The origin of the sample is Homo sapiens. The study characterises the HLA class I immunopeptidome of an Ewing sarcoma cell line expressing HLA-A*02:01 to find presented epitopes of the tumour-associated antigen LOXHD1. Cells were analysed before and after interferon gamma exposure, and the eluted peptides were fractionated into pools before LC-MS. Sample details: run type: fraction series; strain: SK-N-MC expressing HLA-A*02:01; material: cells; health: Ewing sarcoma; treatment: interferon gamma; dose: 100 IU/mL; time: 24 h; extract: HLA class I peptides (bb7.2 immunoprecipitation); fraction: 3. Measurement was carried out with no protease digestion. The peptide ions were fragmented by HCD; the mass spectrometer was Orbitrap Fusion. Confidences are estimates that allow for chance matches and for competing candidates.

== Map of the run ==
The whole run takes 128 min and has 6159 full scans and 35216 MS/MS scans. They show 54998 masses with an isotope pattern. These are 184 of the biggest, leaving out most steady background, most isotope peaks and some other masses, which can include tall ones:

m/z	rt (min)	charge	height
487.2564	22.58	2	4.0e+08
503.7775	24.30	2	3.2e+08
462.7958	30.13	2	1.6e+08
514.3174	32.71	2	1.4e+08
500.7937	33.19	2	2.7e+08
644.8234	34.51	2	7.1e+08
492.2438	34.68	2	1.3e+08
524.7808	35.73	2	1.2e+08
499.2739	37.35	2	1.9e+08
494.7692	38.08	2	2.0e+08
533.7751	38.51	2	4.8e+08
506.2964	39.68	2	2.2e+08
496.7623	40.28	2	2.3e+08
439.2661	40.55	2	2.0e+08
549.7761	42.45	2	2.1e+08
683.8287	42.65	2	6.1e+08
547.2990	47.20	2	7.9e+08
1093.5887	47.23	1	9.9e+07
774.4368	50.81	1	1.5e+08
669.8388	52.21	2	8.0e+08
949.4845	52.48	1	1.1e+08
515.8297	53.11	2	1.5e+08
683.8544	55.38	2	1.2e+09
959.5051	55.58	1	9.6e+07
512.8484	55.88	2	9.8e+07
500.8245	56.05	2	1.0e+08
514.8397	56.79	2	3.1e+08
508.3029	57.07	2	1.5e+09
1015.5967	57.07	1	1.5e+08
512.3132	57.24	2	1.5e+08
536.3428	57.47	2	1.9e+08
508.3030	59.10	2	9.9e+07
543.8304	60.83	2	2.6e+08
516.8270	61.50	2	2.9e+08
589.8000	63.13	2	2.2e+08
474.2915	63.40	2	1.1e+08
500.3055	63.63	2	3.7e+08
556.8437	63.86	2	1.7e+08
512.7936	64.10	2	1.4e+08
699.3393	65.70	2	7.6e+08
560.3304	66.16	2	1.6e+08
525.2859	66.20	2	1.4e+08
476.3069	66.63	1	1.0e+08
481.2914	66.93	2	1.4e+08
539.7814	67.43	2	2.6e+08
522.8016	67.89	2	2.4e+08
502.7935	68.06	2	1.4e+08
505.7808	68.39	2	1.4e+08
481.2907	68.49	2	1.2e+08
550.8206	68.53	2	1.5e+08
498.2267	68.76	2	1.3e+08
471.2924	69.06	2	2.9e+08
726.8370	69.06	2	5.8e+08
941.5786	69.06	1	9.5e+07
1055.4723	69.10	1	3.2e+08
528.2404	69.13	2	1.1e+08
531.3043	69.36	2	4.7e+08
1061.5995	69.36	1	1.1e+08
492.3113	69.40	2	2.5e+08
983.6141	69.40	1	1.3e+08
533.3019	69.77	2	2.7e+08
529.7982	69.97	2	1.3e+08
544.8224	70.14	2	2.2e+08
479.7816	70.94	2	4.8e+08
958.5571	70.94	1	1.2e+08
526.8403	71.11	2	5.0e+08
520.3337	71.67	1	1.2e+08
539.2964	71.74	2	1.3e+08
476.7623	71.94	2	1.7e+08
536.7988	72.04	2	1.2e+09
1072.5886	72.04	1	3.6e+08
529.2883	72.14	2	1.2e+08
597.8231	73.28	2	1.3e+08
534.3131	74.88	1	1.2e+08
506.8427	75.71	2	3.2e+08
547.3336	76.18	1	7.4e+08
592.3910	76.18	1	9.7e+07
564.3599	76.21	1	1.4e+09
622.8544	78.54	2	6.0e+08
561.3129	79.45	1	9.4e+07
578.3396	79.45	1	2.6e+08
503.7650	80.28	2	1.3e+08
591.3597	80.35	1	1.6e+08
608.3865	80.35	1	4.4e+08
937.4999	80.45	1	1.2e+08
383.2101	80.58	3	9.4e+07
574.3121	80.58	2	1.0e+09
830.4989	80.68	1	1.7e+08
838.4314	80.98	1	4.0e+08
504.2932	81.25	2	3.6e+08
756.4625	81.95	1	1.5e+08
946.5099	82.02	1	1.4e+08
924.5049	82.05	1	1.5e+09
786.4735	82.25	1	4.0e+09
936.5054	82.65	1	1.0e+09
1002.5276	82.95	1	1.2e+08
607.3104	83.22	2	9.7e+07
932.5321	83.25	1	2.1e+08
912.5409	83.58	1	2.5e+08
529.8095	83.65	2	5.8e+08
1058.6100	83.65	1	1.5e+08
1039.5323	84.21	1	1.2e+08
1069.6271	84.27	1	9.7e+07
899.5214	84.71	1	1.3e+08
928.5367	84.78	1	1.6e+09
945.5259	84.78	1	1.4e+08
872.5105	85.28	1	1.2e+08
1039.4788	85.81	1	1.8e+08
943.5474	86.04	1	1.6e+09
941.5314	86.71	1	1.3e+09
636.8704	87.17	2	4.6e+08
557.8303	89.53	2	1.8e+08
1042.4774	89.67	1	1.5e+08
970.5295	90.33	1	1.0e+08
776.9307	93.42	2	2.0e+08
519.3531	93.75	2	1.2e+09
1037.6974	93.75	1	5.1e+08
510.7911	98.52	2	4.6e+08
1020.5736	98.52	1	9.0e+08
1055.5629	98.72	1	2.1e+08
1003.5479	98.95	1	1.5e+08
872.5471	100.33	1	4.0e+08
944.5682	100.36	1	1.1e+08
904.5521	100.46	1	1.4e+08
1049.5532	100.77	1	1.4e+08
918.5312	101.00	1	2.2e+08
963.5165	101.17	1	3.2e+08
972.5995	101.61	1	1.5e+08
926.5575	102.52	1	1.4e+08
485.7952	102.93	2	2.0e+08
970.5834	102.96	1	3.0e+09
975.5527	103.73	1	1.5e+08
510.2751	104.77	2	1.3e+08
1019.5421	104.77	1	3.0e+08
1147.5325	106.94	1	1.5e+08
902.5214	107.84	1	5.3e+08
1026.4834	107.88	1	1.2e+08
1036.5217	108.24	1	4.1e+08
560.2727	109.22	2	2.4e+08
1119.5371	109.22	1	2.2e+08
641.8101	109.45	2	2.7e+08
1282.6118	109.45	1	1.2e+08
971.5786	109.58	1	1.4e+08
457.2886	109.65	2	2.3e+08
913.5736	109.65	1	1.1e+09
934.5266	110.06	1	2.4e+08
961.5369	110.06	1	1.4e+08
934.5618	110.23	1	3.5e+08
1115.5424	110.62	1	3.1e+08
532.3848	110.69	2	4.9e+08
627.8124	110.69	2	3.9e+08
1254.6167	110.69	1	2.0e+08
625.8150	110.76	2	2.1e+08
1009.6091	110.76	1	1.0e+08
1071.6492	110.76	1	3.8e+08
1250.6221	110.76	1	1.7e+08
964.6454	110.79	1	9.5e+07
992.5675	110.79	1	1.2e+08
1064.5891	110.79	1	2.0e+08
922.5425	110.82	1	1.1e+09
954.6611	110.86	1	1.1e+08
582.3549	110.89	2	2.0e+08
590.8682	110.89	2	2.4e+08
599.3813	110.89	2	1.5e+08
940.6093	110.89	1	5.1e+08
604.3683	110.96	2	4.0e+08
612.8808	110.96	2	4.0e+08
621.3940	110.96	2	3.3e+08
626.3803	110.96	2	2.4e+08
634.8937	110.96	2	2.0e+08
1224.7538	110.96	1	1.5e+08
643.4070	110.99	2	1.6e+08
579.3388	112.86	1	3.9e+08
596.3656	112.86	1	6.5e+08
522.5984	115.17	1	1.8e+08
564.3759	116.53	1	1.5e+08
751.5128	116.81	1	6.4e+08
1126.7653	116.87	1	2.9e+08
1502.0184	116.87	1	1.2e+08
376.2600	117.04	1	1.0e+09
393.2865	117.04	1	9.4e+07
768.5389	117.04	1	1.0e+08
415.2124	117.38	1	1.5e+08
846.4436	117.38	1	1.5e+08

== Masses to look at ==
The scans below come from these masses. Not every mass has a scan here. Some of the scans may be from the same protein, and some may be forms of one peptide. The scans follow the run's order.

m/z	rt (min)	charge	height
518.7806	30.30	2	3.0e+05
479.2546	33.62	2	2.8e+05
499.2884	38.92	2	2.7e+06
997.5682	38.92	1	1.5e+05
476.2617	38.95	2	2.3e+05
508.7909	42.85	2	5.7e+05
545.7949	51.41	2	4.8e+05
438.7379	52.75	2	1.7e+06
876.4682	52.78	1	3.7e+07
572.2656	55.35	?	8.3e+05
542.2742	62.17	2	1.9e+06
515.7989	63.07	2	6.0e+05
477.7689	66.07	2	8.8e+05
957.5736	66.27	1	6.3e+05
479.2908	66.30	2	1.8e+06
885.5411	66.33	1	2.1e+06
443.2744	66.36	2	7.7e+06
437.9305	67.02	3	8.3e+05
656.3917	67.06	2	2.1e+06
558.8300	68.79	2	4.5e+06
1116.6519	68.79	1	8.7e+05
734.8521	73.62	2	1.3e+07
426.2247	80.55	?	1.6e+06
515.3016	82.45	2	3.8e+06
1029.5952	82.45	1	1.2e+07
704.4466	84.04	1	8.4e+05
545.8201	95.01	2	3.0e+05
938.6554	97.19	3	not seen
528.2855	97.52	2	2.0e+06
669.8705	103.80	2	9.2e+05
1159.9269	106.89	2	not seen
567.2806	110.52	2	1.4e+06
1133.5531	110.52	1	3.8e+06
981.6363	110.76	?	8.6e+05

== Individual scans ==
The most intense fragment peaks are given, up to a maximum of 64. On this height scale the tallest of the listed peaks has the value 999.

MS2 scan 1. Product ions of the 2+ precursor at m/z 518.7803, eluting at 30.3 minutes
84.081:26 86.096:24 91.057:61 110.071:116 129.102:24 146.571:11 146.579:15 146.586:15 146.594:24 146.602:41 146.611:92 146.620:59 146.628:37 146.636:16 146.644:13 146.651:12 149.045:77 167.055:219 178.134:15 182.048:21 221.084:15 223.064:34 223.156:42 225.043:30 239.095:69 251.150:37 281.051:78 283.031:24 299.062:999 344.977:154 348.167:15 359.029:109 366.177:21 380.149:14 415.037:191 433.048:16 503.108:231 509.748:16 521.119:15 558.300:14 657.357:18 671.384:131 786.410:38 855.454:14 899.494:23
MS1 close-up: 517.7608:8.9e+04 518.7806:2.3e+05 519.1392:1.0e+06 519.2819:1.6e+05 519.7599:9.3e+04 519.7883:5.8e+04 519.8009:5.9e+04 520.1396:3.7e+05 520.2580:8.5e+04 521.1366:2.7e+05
Leading candidate: HLDPSQRAL
Chance of being right: 90%
Source protein: Zinc finger protein 33A (ZNF33A, Q06730) (or a close relative)
Peak assignments: 671.384 = y6, 786.410 = y7 +D, 899.494 = y8 +L, 251.150 = b2 +HL, 366.177 = b3 +D, 348.167 = b3-H2O, 223.156 = a2, 86.096 = immonium L/I, 110.071 = immonium H

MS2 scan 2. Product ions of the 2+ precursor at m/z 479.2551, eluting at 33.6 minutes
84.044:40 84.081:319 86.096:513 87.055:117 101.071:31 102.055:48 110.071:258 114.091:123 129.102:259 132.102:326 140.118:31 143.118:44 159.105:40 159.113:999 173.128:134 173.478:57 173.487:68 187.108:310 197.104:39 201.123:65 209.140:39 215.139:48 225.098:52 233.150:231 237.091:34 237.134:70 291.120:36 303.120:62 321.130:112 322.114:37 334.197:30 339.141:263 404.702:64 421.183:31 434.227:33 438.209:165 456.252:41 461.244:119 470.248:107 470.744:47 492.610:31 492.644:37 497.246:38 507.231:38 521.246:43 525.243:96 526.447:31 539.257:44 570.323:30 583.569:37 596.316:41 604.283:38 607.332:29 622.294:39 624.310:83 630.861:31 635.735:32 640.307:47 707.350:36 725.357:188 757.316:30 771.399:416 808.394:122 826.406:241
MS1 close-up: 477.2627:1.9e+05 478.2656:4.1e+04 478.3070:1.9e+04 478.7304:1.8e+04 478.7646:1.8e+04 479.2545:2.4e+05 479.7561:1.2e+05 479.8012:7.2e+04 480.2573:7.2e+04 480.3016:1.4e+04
Leading candidate: SVNSHVTTL
Chance of being right: 99%
Source protein: DnaJ homolog subfamily C member 10 (DNAJC10, Q8IXB1)
Peak assignments: 132.102 = y1 +L, 233.150 = y2 +T, 334.197 = y3 +T, 570.323 = y5 +HV, 771.399 = y7 +NS, 187.108 = b2 +SV, 525.243 = b5 +NSH, 624.310 = b6 +V, 725.357 = b7 +T, 826.406 = b8 +T, 114.091 = y1-H2O, 215.139 = y2-H2O, 507.231 = b5-H2O, 707.350 = b7-H2O, 808.394 = b8-H2O, 404.702 = b8-H2O^2, 159.113 = a2, 497.246 = a5, 596.316 = a6, 470.248 = prec-H2O^2, 470.744 = prec-NH3^2, 173.128 = internal VT-CO, 197.104 = internal SH-CO, 201.123 = internal VT, 209.140 = internal HV-CO, 225.098 = internal SH, 237.134 = internal HV, 321.130 = internal NSH-H2O, 339.141 = internal NSH, 438.209 = internal VNSH, 86.096 = immonium L/I, 87.055 = immonium N, 110.071 = immonium H

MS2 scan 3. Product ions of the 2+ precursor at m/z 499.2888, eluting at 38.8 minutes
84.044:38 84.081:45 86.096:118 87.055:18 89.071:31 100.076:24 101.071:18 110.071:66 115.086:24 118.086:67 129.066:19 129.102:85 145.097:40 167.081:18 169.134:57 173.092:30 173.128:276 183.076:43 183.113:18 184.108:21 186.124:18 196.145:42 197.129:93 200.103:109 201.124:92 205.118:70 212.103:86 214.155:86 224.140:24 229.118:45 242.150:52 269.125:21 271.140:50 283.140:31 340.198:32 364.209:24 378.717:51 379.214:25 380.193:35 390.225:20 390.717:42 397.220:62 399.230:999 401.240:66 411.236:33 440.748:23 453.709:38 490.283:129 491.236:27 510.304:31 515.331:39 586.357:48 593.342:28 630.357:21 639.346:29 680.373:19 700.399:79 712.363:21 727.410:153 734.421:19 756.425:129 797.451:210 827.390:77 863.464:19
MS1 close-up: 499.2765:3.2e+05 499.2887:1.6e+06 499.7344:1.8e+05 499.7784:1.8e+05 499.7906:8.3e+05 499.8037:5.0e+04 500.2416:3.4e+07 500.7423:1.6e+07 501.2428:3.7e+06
Leading candidate: SLPNGKPVSV
Chance of being right: 99%
Source protein: Ras-related protein Rab-38 (RAB38, P57729)
Peak assignments: 118.086 = y1 +V, 205.118 = y2 +S, 401.240 = y4 +PV, 586.357 = y6 +GK, 700.399 = y7 +N, 797.451 = y8 +P, 399.230 = y8^2, 201.124 = b2 +SL, 440.748 = b9^2, 100.076 = y1-H2O, 390.225 = y8-H2O^2, 390.717 = y8-NH3^2, 183.113 = b2-H2O, 863.464 = b9-NH3, 173.128 = a2, 490.283 = prec-H2O^2, 169.134 = internal PV-CO, 184.108 = internal PN-CO, 186.124 = internal GK, 197.129 = internal PV, 212.103 = internal PN, 269.125 = internal PNG, 397.220 = internal PNGK, 593.342 = internal PNGKPV, 84.081 = immonium K-NH3, 86.096 = immonium L/I, 87.055 = immonium N
Apparently also in the isolation window: AQAPDLQRV/2 at m/z 499.27, with 200.103 = b2, 271.140 = b3, 515.331 = y4, 630.357 = y5, 727.410 = y6

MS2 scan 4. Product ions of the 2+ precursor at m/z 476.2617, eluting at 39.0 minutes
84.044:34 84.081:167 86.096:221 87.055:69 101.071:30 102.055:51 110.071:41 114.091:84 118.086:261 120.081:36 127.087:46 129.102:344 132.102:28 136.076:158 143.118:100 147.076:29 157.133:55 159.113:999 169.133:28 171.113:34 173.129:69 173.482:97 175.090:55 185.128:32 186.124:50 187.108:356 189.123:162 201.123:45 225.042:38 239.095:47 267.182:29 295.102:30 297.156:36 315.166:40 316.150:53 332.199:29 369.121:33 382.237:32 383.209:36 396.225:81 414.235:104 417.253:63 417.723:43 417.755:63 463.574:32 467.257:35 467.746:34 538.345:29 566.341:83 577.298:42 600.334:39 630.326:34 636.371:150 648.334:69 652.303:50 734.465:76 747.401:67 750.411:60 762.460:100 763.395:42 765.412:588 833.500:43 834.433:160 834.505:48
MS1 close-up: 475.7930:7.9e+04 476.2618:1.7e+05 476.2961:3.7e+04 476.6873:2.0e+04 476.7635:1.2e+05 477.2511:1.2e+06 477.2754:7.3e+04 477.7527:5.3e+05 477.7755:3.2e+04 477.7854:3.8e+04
Leading candidate: SVEGKVYAV
Chance of being right: 95%
Source protein: Kelch-like protein 8 (KLHL8, Q9P2G9)
Peak assignments: 118.086 = y1 +V, 189.123 = y2 +A, 636.371 = y6, 765.412 = y7 +E, 383.209 = y7^2, 187.108 = b2 +SV, 316.150 = b3 +E, 600.334 = b6 +GKV, 763.395 = b7 +Y, 834.433 = b8 +A, 417.723 = b8^2, 171.113 = y2-H2O, 747.401 = y7-H2O, 159.113 = a2, 467.257 = prec-H2O^2, 467.746 = prec-NH3^2, 186.124 = internal GK, 297.156 = internal EGK-H2O, 315.166 = internal EGK, 414.235 = internal VEGK, 84.044 = immonium E-H2O, 84.081 = immonium K-NH3, 102.055 = immonium E, 136.076 = immonium Y

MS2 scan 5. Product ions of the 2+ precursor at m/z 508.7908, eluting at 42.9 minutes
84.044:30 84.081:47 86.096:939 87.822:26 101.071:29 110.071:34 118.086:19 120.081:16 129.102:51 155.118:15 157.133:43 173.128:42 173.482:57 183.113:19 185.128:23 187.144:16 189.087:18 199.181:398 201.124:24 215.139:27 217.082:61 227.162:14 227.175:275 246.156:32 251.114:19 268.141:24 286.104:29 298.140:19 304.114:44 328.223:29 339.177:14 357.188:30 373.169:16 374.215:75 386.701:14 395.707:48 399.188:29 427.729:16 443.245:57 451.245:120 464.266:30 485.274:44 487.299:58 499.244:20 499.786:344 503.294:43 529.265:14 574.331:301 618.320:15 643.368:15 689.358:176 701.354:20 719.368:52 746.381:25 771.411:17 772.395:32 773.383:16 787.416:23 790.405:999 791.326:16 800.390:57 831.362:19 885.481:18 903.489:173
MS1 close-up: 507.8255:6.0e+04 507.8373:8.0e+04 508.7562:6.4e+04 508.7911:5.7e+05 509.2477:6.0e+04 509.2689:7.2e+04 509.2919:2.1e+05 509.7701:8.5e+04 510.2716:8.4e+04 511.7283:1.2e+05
Leading candidate: ILTDSIQRA
Chance of being right: 99%
Source protein: Endoplasmic reticulum metallopeptidase 1 (ERMP1, Q7Z2K6)
Peak assignments: 246.156 = y2 +RA, 374.215 = y3 +Q, 487.299 = y4 +I, 574.331 = y5 +S, 689.358 = y6 +D, 790.405 = y7 +T, 395.707 = y7^2, 903.489 = y8 +L, 227.175 = b2 +IL, 328.223 = b3 +T, 443.245 = b4 +D, 643.368 = b6 +SI, 464.266 = b8^2 +QR, 357.188 = y3-NH3, 772.395 = y7-H2O, 773.383 = y7-NH3, 386.701 = y7-H2O^2, 885.481 = y8-H2O, 199.181 = a2, 499.786 = prec-H2O^2, 173.128 = internal SI-CO, 183.113 = internal SI-H2O, 187.144 = internal LT-CO, 189.087 = internal TD-CO, 201.124 = internal SI, 215.139 = internal LT, 217.082 = internal TD, 286.104 = internal TDS-H2O, 304.114 = internal TDS, 84.044 = immonium Q-NH3, 86.096 = immonium L/I, 101.071 = immonium Q

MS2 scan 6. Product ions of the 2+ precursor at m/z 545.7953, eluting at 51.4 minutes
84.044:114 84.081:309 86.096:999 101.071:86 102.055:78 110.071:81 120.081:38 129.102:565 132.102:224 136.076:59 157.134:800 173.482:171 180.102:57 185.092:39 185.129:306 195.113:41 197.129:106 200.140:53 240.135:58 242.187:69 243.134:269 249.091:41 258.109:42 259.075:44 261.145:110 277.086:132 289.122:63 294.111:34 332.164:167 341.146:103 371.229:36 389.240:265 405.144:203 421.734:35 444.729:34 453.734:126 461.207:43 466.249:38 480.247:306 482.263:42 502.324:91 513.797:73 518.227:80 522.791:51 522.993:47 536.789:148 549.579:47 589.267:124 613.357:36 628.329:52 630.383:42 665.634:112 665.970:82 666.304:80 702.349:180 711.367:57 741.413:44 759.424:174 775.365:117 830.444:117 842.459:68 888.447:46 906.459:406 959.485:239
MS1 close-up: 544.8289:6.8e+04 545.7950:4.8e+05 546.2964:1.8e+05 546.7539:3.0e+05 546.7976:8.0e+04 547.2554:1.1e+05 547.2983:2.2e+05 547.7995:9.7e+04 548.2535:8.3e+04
Leading candidate: AIM[+15.9949]EQLKEL
Chance of being right: 99%
Source protein: Outer dense fiber protein 2 (ODF2, Q5BJF6)
Peak assignments: 132.102 = y1 +L, 261.145 = y2 +E, 389.240 = y3 +K, 502.324 = y4 +L, 630.383 = y5 +Q, 759.424 = y6 +E, 906.459 = y7 +M[+15.9949], 453.734 = y7^2, 185.129 = b2 +AI, 332.164 = b3 +M[+15.9949], 461.207 = b4 +E, 589.267 = b5 +Q, 702.349 = b6 +L, 830.444 = b7 +K, 959.485 = b8 +E, 480.247 = b8^2, 243.134 = y2-H2O, 371.229 = y3-H2O, 613.357 = y5-NH3, 741.413 = y6-H2O, 842.459 = y7-CH4SO, 888.447 = y7-H2O, 421.734 = y7-CH4SO^2, 444.729 = y7-H2O^2, 157.134 = a2, 513.797 = prec-CH4SO^2, 536.789 = prec-H2O^2, 242.187 = internal LK, 249.091 = internal M[+15.9949]E-CO, 258.109 = internal EQ, 259.075 = internal M[+15.9949]E-H2O, 277.086 = internal M[+15.9949]E, 405.144 = internal M[+15.9949]EQ, 518.227 = internal IM[+15.9949]EQ, 84.044 = immonium E-H2O, 84.081 = immonium K-NH3, 86.096 = immonium L/I, 101.071 = immonium Q, 102.055 = immonium E

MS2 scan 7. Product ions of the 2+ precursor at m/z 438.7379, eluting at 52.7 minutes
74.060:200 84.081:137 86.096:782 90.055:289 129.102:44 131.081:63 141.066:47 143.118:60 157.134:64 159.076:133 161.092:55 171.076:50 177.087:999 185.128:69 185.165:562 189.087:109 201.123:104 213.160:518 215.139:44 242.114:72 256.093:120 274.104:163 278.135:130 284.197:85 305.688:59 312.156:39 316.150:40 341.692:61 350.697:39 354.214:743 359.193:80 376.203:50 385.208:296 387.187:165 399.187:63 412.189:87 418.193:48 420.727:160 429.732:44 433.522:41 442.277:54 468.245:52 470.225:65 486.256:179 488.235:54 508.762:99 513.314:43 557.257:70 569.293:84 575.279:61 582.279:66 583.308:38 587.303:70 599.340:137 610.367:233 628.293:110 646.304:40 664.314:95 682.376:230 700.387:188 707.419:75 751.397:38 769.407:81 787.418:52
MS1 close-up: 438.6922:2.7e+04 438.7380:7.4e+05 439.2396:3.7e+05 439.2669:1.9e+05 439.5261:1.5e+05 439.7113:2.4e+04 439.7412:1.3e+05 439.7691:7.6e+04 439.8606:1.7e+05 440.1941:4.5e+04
Leading candidate: VLASDITSA
Chance of being right: 95%
Source protein: Zinc finger X-chromosomal protein (ZFX, P17010)
Peak assignments: 90.055 = y1 +A, 177.087 = y2 +S, 278.135 = y3 +T, 664.314 = y7, 213.160 = b2 +VL, 284.197 = b3 +A, 486.256 = b5 +SD, 599.340 = b6 +I, 700.387 = b7 +T, 787.418 = b8 +S, 159.076 = y2-H2O, 488.235 = y5-H2O, 646.304 = y7-H2O, 468.245 = b5-H2O, 682.376 = b7-H2O, 769.407 = b8-H2O, 185.165 = a2, 429.732 = prec-H2O^2, 157.134 = internal LA-CO, 161.092 = internal TS-CO, 171.076 = internal TS-H2O, 185.128 = internal LA, 189.087 = internal TS, 215.139 = internal IT, 256.093 = internal ASD-H2O, 274.104 = internal ASD, 316.150 = internal SDI, 387.187 = internal LASD, 74.060 = immonium T, 86.096 = immonium L/I

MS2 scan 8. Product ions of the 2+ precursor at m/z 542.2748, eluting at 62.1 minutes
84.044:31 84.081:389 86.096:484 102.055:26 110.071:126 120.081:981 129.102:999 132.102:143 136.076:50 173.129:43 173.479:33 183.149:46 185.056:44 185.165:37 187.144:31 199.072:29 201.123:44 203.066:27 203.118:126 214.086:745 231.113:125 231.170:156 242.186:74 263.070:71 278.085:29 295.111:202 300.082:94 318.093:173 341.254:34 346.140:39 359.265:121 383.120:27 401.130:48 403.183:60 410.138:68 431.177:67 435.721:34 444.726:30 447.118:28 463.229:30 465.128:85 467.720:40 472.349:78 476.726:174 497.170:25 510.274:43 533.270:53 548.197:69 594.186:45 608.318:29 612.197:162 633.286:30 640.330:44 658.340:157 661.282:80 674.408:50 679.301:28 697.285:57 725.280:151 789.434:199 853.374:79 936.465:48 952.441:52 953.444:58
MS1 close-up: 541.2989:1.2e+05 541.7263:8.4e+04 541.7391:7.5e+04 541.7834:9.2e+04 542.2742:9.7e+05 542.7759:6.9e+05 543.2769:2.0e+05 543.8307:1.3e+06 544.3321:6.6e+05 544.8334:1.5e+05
Leading candidate: FM[+15.9949]DSDIKVL
Chance of being right: 99%
Source protein: Kinetochore-associated protein NSL1 homolog (NSL1, Q96IY1)
Peak assignments: 132.102 = y1 +L, 231.170 = y2 +V, 359.265 = y3 +K, 472.349 = y4 +I, 674.408 = y6 +SD, 789.434 = y7 +D, 936.465 = y8 +M[+15.9949], 295.111 = b2 +FM[+15.9949], 410.138 = b3 +D, 497.170 = b4 +S, 612.197 = b5 +D, 725.280 = b6 +I, 853.374 = b7 +K, 952.441 = b8 +V, 476.726 = b8^2, 341.254 = y3-H2O, 231.113 = b2-CH4SO, 346.140 = b3-CH4SO, 548.197 = b5-CH4SO, 594.186 = b5-H2O, 661.282 = b6-CH4SO, 467.720 = b8-H2O^2, 697.285 = a6, 510.274 = prec-CH4SO^2, 533.270 = prec-H2O^2, 185.056 = internal DS-H2O, 203.066 = internal DS, 242.186 = internal IK, 263.070 = internal M[+15.9949]D, 300.082 = internal DSD-H2O, 318.093 = internal DSD, 431.177 = internal DSDI, 465.128 = internal M[+15.9949]DSD, 84.081 = immonium K-NH3, 86.096 = immonium L/I, 120.081 = immonium F, 953.444 = b8 iso1

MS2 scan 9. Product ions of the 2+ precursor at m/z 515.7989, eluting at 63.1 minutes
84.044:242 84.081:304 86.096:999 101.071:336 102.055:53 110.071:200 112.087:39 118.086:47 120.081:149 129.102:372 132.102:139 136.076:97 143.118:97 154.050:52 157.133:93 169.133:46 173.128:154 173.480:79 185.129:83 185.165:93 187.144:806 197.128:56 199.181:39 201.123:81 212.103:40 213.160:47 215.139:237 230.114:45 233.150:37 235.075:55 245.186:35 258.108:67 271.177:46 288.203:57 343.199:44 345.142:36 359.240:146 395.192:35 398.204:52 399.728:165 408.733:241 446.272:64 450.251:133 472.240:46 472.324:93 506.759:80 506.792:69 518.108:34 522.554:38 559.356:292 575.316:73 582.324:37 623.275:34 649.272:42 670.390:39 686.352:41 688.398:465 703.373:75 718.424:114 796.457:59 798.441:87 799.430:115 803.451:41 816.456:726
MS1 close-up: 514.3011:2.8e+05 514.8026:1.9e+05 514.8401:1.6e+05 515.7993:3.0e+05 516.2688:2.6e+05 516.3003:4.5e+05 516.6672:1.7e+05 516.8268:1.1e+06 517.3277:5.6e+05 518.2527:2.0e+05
Leading candidate: TLQESLARL
Chance of being right: 99%
Source protein: Fanconi anemia group F protein (FANCF, Q9NPI8)
Peak assignments: 132.102 = y1 +L, 288.203 = y2 +R, 359.240 = y3 +A, 472.324 = y4 +L, 559.356 = y5 +S, 688.398 = y6 +E, 816.456 = y7 +Q, 408.733 = y7^2, 215.139 = b2 +TL, 343.199 = b3 +Q, 472.240 = b4 +E, 450.251 = b8^2, 271.177 = y2-NH3, 670.390 = y6-H2O, 798.441 = y7-H2O, 799.430 = y7-NH3, 399.728 = y7-H2O^2, 197.128 = b2-H2O, 187.144 = a2, 506.792 = prec-H2O^2, 157.133 = internal LA-CO, 173.128 = internal SL-CO, 185.129 = internal LA, 201.123 = internal SL, 230.114 = internal QE-CO, 258.108 = internal QE, 345.142 = internal QES, 84.044 = immonium E-H2O, 86.096 = immonium L/I, 101.071 = immonium Q, 102.055 = immonium E, 112.087 = immonium R-NH3

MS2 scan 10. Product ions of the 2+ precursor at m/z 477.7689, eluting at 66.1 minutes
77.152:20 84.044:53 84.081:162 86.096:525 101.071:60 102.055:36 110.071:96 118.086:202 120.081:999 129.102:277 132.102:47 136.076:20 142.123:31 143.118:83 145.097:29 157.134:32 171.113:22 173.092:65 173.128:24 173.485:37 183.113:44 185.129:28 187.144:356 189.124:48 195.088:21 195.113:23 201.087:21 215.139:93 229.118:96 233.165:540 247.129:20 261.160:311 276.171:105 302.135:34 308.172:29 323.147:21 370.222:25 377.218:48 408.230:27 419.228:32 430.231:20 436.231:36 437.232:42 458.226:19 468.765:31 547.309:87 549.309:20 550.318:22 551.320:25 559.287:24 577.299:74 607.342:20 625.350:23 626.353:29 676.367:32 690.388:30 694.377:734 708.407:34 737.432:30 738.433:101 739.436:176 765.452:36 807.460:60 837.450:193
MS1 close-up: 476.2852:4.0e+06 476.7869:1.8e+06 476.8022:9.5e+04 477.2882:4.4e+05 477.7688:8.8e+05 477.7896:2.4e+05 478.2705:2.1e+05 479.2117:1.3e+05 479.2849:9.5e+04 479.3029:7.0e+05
Leading candidate: FLFKTAEV
Chance of being right: 99%
Source protein: ATP-binding cassette sub-family A member 13 (ABCA13, Q86UQ4)
Peak assignments: 118.086 = y1 +V, 247.129 = y2 +E, 547.309 = y5 +KTA, 694.377 = y6 +F, 807.460 = y7 +L, 261.160 = b2 +FL, 408.230 = b3 +F, 708.407 = b6 +KTA, 837.450 = b7 +E, 419.228 = b7^2, 229.118 = y2-H2O, 676.367 = y6-H2O, 233.165 = a2, 468.765 = prec-H2O^2, 145.097 = internal TA-CO, 173.092 = internal TA, 201.087 = internal AE, 276.171 = internal FK, 302.135 = internal TAE, 377.218 = internal FKT, 430.231 = internal KTAE, 84.044 = immonium E-H2O, 84.081 = immonium K-NH3, 86.096 = immonium L/I, 102.055 = immonium E, 120.081 = immonium F

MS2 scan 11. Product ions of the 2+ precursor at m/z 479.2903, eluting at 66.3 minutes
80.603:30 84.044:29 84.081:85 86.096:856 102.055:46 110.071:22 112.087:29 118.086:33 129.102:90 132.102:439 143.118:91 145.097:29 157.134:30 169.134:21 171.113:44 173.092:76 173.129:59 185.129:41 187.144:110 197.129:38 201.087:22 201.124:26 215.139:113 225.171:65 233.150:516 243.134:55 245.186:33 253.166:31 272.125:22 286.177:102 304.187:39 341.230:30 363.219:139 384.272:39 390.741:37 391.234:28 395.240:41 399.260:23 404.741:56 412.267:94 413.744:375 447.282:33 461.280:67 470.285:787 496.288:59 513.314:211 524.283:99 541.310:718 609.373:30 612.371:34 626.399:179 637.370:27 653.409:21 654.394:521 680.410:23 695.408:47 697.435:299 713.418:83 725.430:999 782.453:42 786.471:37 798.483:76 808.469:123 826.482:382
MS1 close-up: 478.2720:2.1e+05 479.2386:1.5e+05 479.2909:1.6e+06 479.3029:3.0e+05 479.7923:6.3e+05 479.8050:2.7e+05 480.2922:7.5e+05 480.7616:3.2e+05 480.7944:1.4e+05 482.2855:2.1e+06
Leading candidate: RLAAELATL
Chance of being right: 99%
Source protein: Protein FAM98C (FAM98C, Q17RN3)
Peak assignments: 132.102 = y1 +L, 233.150 = y2 +T, 304.187 = y3 +A, 341.230 = b3 +RLA, 412.267 = b4 +A, 541.310 = b5 +E, 654.394 = b6 +L, 725.430 = b7 +A, 363.219 = b7^2, 826.482 = b8 +T, 413.744 = b8^2, 215.139 = y2-H2O, 286.177 = y3-H2O, 399.260 = y4-H2O, 253.166 = b2-NH3, 395.240 = b4-NH3, 524.283 = b5-NH3, 637.370 = b6-NH3, 808.469 = b8-H2O, 404.741 = b8-H2O^2, 384.272 = a4, 513.314 = a5, 626.399 = a6, 697.435 = a7, 798.483 = a8, 470.285 = prec-H2O^2, 145.097 = internal AT-CO, 157.134 = internal LA-CO, 173.092 = internal AT, 185.129 = internal LA, 201.087 = internal AE, 243.134 = internal EL, 272.125 = internal AAE, 84.044 = immonium E-H2O, 86.096 = immonium L/I, 102.055 = immonium E, 112.087 = immonium R-NH3

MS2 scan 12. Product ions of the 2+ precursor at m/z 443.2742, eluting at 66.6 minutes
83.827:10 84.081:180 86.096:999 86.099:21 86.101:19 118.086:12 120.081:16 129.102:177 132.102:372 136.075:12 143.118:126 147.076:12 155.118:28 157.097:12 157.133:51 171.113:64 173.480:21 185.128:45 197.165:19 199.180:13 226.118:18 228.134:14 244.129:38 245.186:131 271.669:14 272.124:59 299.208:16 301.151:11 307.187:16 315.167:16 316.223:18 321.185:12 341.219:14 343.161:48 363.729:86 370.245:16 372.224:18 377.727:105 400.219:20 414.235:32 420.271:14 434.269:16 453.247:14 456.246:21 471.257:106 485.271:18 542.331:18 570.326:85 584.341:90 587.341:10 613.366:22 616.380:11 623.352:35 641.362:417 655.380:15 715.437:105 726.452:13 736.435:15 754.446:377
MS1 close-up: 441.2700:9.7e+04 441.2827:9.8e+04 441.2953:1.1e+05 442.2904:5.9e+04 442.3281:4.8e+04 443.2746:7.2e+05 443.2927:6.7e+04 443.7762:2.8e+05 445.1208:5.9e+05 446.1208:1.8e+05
Leading candidate: GLKDGVALL
Chance of being right: 99%
Source protein: Nucleolar protein 6 (NOL6, Q9H6R4)
Peak assignments: 132.102 = y1 +L, 245.186 = y2 +L, 316.223 = y3 +A, 587.341 = y6 +DGV, 715.437 = y7 +K, 171.113 = b2 +GL, 299.208 = b3 +K, 414.235 = b4 +D, 471.257 = b5 +G, 570.326 = b6 +V, 641.362 = b7 +A, 321.185 = b7^2, 754.446 = b8 +L, 377.727 = b8^2, 453.247 = b5-H2O, 623.352 = b7-H2O, 736.435 = b8-H2O, 143.118 = a2, 542.331 = a6, 613.366 = a7, 726.452 = a8, 434.269 = prec-H2O^2, 129.102 = internal GV-CO, 157.097 = internal GV, 157.133 = internal AL-CO, 185.128 = internal AL, 228.134 = internal GVA, 244.129 = internal KD, 272.124 = internal DGV, 301.151 = internal KDG, 341.219 = internal GVAL, 343.161 = internal DGVA, 400.219 = internal KDGV, 84.081 = immonium K-NH3, 86.096 = immonium L/I

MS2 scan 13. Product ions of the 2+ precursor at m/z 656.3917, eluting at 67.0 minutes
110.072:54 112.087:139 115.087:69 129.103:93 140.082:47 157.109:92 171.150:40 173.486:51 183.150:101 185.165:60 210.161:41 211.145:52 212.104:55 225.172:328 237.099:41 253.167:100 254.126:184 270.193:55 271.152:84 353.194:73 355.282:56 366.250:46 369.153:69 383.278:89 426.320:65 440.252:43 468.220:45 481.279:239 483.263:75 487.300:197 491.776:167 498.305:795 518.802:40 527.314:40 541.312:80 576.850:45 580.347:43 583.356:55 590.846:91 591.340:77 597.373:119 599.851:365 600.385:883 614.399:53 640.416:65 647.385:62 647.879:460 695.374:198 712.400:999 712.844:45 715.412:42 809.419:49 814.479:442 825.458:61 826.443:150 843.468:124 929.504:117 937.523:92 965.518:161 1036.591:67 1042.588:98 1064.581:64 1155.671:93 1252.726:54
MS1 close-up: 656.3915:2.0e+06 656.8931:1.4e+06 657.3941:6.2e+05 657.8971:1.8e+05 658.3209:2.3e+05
Leading candidate: RLLDVDNRVVL
Chance of being right: 99%
Source protein: Cytochrome c oxidase subunit 2 (MT-CO2, P00403)
Peak assignments: 600.385 = y5, 715.412 = y6 +D, 814.479 = y7 +V, 929.504 = y8 +D, 1042.588 = y9 +L, 1155.671 = y10 +L, 270.193 = b2 +RL, 383.278 = b3 +L, 498.305 = b4 +D, 597.373 = b5 +V, 712.400 = b6 +D, 826.443 = b7 +N, 491.776 = b8^2 +R, 541.312 = b9^2 +V, 590.846 = b10^2 +V, 583.356 = y5-NH3, 253.167 = b2-NH3, 366.250 = b3-NH3, 481.279 = b4-NH3, 580.347 = b5-NH3, 695.374 = b6-NH3, 809.419 = b7-NH3, 965.518 = b8-NH3, 483.263 = b8-NH3^2, 1064.581 = b9-NH3, 355.282 = a3, 647.385 = prec-H2O^2, 647.879 = prec-NH3^2, 271.152 = internal NR, 112.087 = immonium R-NH3

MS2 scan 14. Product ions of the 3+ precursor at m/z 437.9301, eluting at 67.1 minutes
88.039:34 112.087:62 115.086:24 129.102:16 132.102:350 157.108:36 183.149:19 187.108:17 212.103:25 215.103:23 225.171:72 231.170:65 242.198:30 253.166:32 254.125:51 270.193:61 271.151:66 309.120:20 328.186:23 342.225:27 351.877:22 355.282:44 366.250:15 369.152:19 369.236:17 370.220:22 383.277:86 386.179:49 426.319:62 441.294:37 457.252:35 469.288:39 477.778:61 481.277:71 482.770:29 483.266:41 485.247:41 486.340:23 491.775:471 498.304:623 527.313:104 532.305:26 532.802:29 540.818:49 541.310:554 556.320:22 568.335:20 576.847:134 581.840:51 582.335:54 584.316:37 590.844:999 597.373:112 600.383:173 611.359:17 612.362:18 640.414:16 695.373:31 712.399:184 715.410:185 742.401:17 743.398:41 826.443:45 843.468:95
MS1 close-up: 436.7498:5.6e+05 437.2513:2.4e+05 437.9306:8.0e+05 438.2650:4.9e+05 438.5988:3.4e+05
Same neutral mass as scan 13, in a different charge state and at about the same time. The peaks in common include that scan's b5, b6, b7, b8^2, b9^2, b10^2, y5 and y6.
Leading candidate: RLLDVDNRVVL
Chance of being right: 99%
Source protein: Cytochrome c oxidase subunit 2 (MT-CO2, P00403)
Peak assignments: 132.102 = y1 +L, 231.170 = y2 +V, 486.340 = y4 +RV, 600.383 = y5 +N, 715.410 = y6 +D, 270.193 = b2 +RL, 383.277 = b3 +L, 498.304 = b4 +D, 597.373 = b5 +V, 712.399 = b6 +D, 826.443 = b7 +N, 491.775 = b8^2 +R, 541.310 = b9^2 +V, 590.844 = b10^2 +V, 253.166 = b2-NH3, 366.250 = b3-NH3, 481.277 = b4-NH3, 695.373 = b6-NH3, 482.770 = b8-H2O^2, 483.266 = b8-NH3^2, 532.305 = b9-H2O^2, 532.802 = b9-NH3^2, 581.840 = b10-H2O^2, 582.335 = b10-NH3^2, 242.198 = a2, 355.282 = a3, 187.108 = internal DV-CO, 215.103 = internal DV, 271.151 = internal NR, 328.186 = internal LDV, 370.220 = internal NRV, 386.179 = internal DNR, 469.288 = internal NRVV, 485.247 = internal VDNR, 88.039 = immonium D, 112.087 = immonium R-NH3

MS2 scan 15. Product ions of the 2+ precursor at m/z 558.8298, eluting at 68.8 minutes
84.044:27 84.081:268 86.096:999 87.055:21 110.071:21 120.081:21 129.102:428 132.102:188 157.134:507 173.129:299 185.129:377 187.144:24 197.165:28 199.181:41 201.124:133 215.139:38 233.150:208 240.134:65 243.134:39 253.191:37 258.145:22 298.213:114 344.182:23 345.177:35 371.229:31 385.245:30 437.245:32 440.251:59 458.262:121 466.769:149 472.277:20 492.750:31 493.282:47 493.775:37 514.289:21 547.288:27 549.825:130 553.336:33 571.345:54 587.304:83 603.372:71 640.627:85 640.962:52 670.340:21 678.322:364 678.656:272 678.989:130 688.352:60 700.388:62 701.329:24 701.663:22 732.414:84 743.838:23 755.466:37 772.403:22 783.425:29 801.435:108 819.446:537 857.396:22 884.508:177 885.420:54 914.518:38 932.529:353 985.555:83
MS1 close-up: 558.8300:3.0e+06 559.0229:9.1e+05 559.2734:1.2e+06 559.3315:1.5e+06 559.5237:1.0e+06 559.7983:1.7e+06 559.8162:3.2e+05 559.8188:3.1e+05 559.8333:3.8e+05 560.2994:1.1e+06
Leading candidate: ALISEKLETL
Chance of being right: 99%
Source protein: DnaJ homolog subfamily C member 10 (DNAJC10, Q8IXB1)
Peak assignments: 132.102 = y1 +L, 233.150 = y2 +T, 603.372 = y5 +KLE, 732.414 = y6 +E, 819.446 = y7 +S, 932.529 = y8 +I, 466.769 = y8^2, 185.129 = b2 +AL, 298.213 = b3 +I, 385.245 = b4 +S, 514.289 = b5 +E, 755.466 = b7 +KL, 884.508 = b8 +E, 985.555 = b9 +T, 493.282 = b9^2, 215.139 = y2-H2O, 344.182 = y3-H2O, 801.435 = y7-H2O, 914.518 = y8-H2O, 157.134 = a2, 549.825 = prec-H2O^2, 173.129 = internal IS-CO, 201.124 = internal IS, 240.134 = internal EK-H2O, 243.134 = internal LE, 258.145 = internal EK, 345.177 = internal SEK, 371.229 = internal EKL, 458.262 = internal ISEK, 472.277 = internal KLET, 84.044 = immonium E-H2O, 84.081 = immonium K-NH3, 86.096 = immonium L/I

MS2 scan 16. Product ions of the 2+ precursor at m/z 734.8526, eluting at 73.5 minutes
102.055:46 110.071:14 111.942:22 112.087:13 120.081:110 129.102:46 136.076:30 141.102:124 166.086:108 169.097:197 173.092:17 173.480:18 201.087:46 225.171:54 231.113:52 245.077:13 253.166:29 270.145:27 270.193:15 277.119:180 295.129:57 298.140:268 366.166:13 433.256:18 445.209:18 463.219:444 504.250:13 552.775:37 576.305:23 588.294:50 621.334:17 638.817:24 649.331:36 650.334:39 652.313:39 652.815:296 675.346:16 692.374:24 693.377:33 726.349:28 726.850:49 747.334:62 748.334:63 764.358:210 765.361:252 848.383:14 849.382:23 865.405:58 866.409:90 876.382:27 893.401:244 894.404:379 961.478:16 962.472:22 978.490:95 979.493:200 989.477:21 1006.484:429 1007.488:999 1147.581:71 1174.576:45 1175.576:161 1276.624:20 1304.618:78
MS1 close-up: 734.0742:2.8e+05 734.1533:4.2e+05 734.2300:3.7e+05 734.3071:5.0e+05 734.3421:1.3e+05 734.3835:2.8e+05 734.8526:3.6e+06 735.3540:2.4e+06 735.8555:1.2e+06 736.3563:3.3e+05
Leading candidate: RLYSEDELPAEF
Chance of being right: 99%
Source protein: Cilia- and flagella-associated protein 20 (CFAP20, Q9Y6A4)
Peak assignments: 166.086 = y1 +F, 295.129 = y2 +E, 366.166 = y3 +A, 463.219 = y4 +P, 576.305 = y5 +L, 270.193 = b2 +RL, 433.256 = b3 +Y, 649.331 = b5 +SE, 764.358 = b6 +D, 893.401 = b7 +E, 1006.484 = b8 +L, 1174.576 = b10 +PA, 652.313 = b11^2 +E, 277.119 = y2-H2O, 445.209 = y4-H2O, 253.166 = b2-NH3, 747.334 = b6-NH3, 876.382 = b7-NH3, 621.334 = a5, 865.405 = a7, 978.490 = a8, 298.140 = internal PAE, 102.055 = immonium E, 112.087 = immonium R-NH3, 120.081 = immonium F, 136.076 = immonium Y

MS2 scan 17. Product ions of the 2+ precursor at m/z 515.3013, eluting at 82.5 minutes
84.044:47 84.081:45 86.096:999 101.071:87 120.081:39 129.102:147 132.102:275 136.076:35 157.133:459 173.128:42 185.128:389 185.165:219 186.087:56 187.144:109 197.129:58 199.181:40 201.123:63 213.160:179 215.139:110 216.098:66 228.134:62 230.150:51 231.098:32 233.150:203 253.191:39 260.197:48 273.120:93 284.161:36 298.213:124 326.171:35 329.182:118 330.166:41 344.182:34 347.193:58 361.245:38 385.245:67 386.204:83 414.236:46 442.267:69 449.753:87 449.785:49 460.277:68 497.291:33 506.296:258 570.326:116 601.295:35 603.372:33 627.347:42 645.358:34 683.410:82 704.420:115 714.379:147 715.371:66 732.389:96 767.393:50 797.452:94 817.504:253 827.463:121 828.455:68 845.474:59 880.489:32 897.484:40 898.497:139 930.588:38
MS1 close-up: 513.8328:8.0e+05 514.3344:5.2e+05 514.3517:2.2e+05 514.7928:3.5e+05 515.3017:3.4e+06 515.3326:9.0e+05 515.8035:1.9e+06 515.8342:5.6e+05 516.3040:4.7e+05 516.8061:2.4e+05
Leading candidate: ALLSGQLNTL
Chance of being right: 99%
Source protein: Mediator of RNA polymerase II transcription subunit 8 (MED8, Q96G25)
Peak assignments: 132.102 = y1 +L, 233.150 = y2 +T, 347.193 = y3 +N, 460.277 = y4 +L, 645.358 = y6 +GQ, 732.389 = y7 +S, 845.474 = y8 +L, 185.128 = b2 +AL, 298.213 = b3 +L, 385.245 = b4 +S, 442.267 = b5 +G, 570.326 = b6 +Q, 683.410 = b7 +L, 797.452 = b8 +N, 898.497 = b9 +T, 215.139 = y2-H2O, 329.182 = y3-H2O, 330.166 = y3-NH3, 627.347 = y6-H2O, 714.379 = y7-H2O, 827.463 = y8-H2O, 828.455 = y8-NH3, 880.489 = b9-H2O, 157.133 = a2, 506.296 = prec-H2O^2, 173.128 = internal LS-CO, 186.087 = internal GQ, 201.123 = internal LS, 216.098 = internal NT, 228.134 = internal LN, 273.120 = internal SGQ, 386.204 = internal LSGQ, 84.044 = immonium Q-NH3, 86.096 = immonium L/I, 101.071 = immonium Q
Apparently also in the isolation window: VLLTELTKL/2 at m/z 515.33, with 213.160 = b2, 260.197 = y2, 361.245 = y3, 603.372 = y5, 704.420 = y6, 817.504 = y7, 930.588 = y8

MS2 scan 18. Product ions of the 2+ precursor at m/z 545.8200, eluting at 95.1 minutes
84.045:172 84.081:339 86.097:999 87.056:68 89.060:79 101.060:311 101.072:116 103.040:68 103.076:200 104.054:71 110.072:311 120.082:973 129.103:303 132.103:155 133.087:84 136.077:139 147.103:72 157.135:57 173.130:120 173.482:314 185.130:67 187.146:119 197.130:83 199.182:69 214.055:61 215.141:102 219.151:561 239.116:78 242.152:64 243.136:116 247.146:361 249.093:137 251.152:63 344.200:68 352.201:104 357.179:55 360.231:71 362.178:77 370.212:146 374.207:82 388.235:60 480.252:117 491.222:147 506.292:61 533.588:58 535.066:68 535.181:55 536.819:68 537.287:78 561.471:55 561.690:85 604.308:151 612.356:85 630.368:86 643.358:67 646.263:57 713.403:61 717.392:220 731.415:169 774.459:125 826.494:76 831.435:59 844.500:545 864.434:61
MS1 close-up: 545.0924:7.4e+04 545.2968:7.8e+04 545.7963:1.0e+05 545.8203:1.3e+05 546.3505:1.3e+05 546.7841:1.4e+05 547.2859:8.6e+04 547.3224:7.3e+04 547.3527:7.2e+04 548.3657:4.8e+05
Leading candidate: FVLTFIHTL
Chance of being right: 99%
Source protein: Plexin-A3 (PLXNA3, P51805)
Peak assignments: 132.103 = y1 +L, 370.212 = y3 +HT, 242.152 = y4^2 +I, 630.368 = y5 +F, 731.415 = y6 +T, 844.500 = y7 +L, 247.146 = b2 +FV, 360.231 = b3 +L, 215.141 = y2-H2O, 352.201 = y3-H2O, 612.356 = y5-H2O, 713.403 = y6-H2O, 826.494 = y7-H2O, 219.151 = a2, 536.819 = prec-H2O^2, 239.116 = internal HT, 251.152 = internal IH, 86.097 = immonium L/I, 110.072 = immonium H, 120.082 = immonium F

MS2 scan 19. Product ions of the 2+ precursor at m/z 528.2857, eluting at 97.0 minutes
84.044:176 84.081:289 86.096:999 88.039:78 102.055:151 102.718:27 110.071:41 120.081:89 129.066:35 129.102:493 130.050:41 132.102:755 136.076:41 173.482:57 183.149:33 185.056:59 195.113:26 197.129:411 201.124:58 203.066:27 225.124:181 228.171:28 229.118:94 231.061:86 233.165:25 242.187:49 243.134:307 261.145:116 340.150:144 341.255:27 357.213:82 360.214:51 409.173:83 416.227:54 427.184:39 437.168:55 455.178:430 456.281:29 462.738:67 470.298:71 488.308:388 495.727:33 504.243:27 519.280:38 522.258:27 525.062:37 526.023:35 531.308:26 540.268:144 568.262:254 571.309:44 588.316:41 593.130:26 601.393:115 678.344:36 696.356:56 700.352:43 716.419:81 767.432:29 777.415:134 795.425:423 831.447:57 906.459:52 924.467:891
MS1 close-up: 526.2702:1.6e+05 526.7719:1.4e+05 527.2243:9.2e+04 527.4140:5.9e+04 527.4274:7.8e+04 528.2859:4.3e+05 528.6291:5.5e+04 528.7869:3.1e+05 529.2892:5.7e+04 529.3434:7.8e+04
Leading candidate: [-17.0265]-QLDDLKVEL
Chance of being right: 99%
Source protein: Large ribosomal subunit protein uL29 (RPL35, P42766)
Peak assignments: 132.102 = y1 +L, 261.145 = y2 +E, 360.214 = y3 +V, 488.308 = y4 +K, 601.393 = y5 +L, 716.419 = y6 +D, 831.447 = y7 +D, 416.227 = y7^2, 225.124 = b2 +[-17.0265]-QL, 340.150 = b3 +D, 455.178 = b4 +D, 568.262 = b5 +L, 696.356 = b6 +K, 795.425 = b7 +V, 924.467 = b8 +E, 462.738 = b8^2, 243.134 = y2-H2O, 470.298 = y4-H2O, 437.168 = b4-H2O, 678.344 = b6-H2O, 777.415 = b7-H2O, 906.459 = b8-H2O, 84.044 = a1, 197.129 = a2, 427.184 = a4, 540.268 = a5, 767.432 = a7, 519.280 = prec-H2O^2, 201.124 = internal LD-CO, 203.066 = internal DD-CO, 228.171 = internal KV, 229.118 = internal LD, 231.061 = internal DD, 242.187 = internal LK, 341.255 = internal LKV, 357.213 = internal DLK, 456.281 = internal DLKV, 84.081 = immonium K-NH3, 86.096 = immonium L/I, 88.039 = immonium D, 102.055 = immonium E

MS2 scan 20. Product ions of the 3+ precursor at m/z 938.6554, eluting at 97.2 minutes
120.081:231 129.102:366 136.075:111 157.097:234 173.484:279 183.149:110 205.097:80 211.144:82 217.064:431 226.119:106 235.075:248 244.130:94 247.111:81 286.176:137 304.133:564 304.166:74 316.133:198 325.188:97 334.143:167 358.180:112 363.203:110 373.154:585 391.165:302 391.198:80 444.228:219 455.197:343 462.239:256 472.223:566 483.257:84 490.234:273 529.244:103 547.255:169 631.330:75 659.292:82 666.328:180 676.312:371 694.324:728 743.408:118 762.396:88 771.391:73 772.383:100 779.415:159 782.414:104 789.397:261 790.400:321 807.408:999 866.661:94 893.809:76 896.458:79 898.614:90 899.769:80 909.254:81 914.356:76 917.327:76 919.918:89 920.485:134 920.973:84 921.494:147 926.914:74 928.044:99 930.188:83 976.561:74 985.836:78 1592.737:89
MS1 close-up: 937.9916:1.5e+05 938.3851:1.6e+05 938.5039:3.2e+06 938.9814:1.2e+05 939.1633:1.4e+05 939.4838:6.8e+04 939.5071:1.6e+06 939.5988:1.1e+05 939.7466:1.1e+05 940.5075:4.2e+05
Leading candidate: unidentified

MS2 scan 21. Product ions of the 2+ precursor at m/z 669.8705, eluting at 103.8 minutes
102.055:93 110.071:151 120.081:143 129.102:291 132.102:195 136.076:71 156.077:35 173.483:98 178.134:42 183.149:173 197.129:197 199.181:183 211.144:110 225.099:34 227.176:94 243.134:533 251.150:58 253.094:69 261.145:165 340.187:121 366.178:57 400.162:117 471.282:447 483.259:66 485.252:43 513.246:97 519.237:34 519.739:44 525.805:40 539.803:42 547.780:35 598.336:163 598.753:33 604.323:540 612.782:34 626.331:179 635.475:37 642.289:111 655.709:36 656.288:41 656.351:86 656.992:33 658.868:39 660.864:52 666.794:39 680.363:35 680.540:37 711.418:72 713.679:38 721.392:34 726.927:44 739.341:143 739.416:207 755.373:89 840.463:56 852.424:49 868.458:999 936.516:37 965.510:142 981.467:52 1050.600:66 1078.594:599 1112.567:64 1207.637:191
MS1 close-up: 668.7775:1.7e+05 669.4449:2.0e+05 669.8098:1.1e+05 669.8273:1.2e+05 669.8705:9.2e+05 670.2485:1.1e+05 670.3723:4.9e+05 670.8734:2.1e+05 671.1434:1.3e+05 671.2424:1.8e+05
Leading candidate: LLFDHLEPIEL
Chance of being right: 95%
Source protein: Ras guanyl-releasing protein 3 (RASGRP3, Q8IV61)
Peak assignments: 132.102 = y1 +L, 261.145 = y2 +E, 471.282 = y4 +PI, 1112.567 = y9, 227.176 = b2 +LL, 626.331 = b5 +FDH, 739.416 = b6 +L, 868.458 = b7 +E, 965.510 = b8 +P, 483.259 = b8^2, 1078.594 = b9 +I, 539.803 = b9^2, 1207.637 = b10 +E, 604.323 = b10^2, 243.134 = y2-H2O, 547.780 = y9-H2O^2, 199.181 = a2, 598.336 = a5, 711.418 = a6, 840.463 = a7, 1050.600 = a9, 660.864 = prec-H2O^2, 183.149 = internal PI-CO, 211.144 = internal PI, 225.099 = internal DH-CO, 251.150 = internal HL, 253.094 = internal DH, 340.187 = internal LEP, 366.178 = internal DHL, 400.162 = internal FDH, 513.246 = internal LFDH, 102.055 = immonium E, 110.071 = immonium H, 120.081 = immonium F

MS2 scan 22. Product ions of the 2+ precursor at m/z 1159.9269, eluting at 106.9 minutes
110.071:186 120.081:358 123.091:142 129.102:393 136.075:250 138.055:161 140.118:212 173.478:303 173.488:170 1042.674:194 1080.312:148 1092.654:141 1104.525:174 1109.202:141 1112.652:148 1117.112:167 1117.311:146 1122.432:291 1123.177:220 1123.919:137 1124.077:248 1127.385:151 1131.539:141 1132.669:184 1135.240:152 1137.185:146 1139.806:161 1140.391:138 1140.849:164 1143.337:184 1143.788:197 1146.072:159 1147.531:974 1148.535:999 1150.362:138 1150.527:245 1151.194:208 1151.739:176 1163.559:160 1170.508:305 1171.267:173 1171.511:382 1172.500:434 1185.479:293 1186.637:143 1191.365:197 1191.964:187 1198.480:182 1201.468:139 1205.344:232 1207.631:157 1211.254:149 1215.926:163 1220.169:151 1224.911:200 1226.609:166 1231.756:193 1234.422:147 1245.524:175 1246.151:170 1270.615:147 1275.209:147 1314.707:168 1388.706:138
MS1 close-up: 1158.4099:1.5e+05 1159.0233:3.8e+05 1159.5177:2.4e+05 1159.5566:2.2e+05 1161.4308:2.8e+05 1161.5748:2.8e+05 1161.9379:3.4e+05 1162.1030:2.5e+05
Leading candidate: unknown

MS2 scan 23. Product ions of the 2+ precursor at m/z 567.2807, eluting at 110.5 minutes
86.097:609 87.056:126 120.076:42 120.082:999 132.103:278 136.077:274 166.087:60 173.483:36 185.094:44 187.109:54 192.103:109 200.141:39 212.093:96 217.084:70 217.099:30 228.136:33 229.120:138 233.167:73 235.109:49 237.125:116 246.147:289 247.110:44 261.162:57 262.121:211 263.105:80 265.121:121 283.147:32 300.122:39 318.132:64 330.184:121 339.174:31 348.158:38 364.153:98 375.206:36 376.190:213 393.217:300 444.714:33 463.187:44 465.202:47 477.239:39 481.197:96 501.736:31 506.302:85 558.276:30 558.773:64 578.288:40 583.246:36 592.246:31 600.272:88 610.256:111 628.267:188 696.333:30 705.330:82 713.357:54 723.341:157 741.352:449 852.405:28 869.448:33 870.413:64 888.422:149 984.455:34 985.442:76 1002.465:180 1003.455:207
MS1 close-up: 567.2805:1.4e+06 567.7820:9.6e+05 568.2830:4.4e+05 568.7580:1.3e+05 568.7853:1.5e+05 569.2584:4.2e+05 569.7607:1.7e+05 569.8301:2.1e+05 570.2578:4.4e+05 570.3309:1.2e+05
Leading candidate: YTTDFIFNL
Chance of being right: 99%
Source protein: ATP-dependent 6-phosphofructokinase, muscle type (PFKM, P08237)
Peak assignments: 132.103 = y1 +L, 246.147 = y2 +N, 393.217 = y3 +F, 506.302 = y4 +I, 869.448 = y7 +TDF, 265.121 = b2 +YT, 481.197 = b4 +TD, 628.267 = b5 +F, 741.352 = b6 +I, 888.422 = b7 +F, 1002.465 = b8 +N, 228.136 = y2-H2O, 229.120 = y2-NH3, 375.206 = y3-H2O, 376.190 = y3-NH3, 247.110 = b2-H2O, 348.158 = b3-H2O, 463.187 = b4-H2O, 610.256 = b5-H2O, 723.341 = b6-H2O, 870.413 = b7-H2O, 984.455 = b8-H2O, 985.442 = b8-NH3, 237.125 = a2, 600.272 = a5, 713.357 = a6, 558.276 = prec-H2O^2, 558.773 = prec-NH3^2, 217.084 = internal TD, 233.167 = internal FI-CO, 235.109 = internal DF-CO, 261.162 = internal FI, 262.121 = internal FN, 263.105 = internal DF, 300.122 = internal TTD-H2O, 318.132 = internal TTD, 364.153 = internal TDF, 465.202 = internal TTDF, 477.239 = internal TDFI, 86.097 = immonium L/I, 87.056 = immonium N, 120.082 = immonium F, 136.077 = immonium Y

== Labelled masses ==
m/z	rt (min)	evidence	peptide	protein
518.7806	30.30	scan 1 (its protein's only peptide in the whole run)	HLDPSQRAL	ZNF33A (or a close relative) (rests on one peptide)
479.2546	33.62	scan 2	SVNSHVTTL	DNAJC10
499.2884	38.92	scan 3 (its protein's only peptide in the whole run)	SLPNGKPVSV	RAB38 (rests on one peptide)
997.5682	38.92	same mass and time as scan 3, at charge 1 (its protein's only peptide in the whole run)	SLPNGKPVSV	RAB38 (rests on one peptide)
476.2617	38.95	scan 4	SVEGKVYAV	KLHL8
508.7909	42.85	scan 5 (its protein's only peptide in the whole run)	ILTDSIQRA	ERMP1 (rests on one peptide)
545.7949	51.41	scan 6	AIM[+15.9949]EQLKEL	ODF2
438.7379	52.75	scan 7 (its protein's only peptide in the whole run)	VLASDITSA	ZFX (rests on one peptide)
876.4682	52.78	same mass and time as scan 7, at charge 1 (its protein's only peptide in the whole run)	VLASDITSA	ZFX (rests on one peptide)
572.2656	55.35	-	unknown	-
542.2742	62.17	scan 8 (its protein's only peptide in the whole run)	FM[+15.9949]DSDIKVL	NSL1 (rests on one peptide)
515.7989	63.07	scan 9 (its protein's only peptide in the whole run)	TLQESLARL	FANCF (rests on one peptide)
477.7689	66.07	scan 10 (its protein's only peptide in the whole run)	FLFKTAEV	ABCA13 (rests on one peptide)
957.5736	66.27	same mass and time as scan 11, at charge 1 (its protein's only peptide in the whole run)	RLAAELATL	FAM98C (rests on one peptide)
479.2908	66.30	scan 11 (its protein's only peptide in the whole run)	RLAAELATL	FAM98C (rests on one peptide)
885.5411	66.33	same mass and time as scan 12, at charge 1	GLKDGVALL	NOL6
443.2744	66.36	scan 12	GLKDGVALL	NOL6
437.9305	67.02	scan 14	RLLDVDNRVVL	MT-CO2
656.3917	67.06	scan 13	RLLDVDNRVVL	MT-CO2
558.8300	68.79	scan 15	ALISEKLETL	DNAJC10
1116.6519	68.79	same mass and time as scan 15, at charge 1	ALISEKLETL	DNAJC10
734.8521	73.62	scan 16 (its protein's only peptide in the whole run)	RLYSEDELPAEF	CFAP20 (rests on one peptide)
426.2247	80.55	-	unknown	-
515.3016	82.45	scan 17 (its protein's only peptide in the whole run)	ALLSGQLNTL	MED8 (rests on one peptide)
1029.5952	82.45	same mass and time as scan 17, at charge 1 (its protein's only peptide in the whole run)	ALLSGQLNTL	MED8 (rests on one peptide)
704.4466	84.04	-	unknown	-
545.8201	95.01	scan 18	FVLTFIHTL	PLXNA3
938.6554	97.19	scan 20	unknown	-
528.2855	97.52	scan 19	[-17.0265]-QLDDLKVEL	RPL35
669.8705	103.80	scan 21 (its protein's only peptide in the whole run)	LLFDHLEPIEL	RASGRP3 (rests on one peptide)
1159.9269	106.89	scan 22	unknown	-
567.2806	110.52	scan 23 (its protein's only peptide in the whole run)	YTTDFIFNL	PFKM (rests on one peptide)
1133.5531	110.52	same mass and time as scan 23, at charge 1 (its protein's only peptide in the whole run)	YTTDFIFNL	PFKM (rests on one peptide)
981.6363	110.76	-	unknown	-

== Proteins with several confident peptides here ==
- Scans 2 and 15: 2 peptides of DnaJ homolog subfamily C member 10 (DNAJC10, Q8IXB1). These scans cover residues 450-458 and 773-782 of its 793 residues.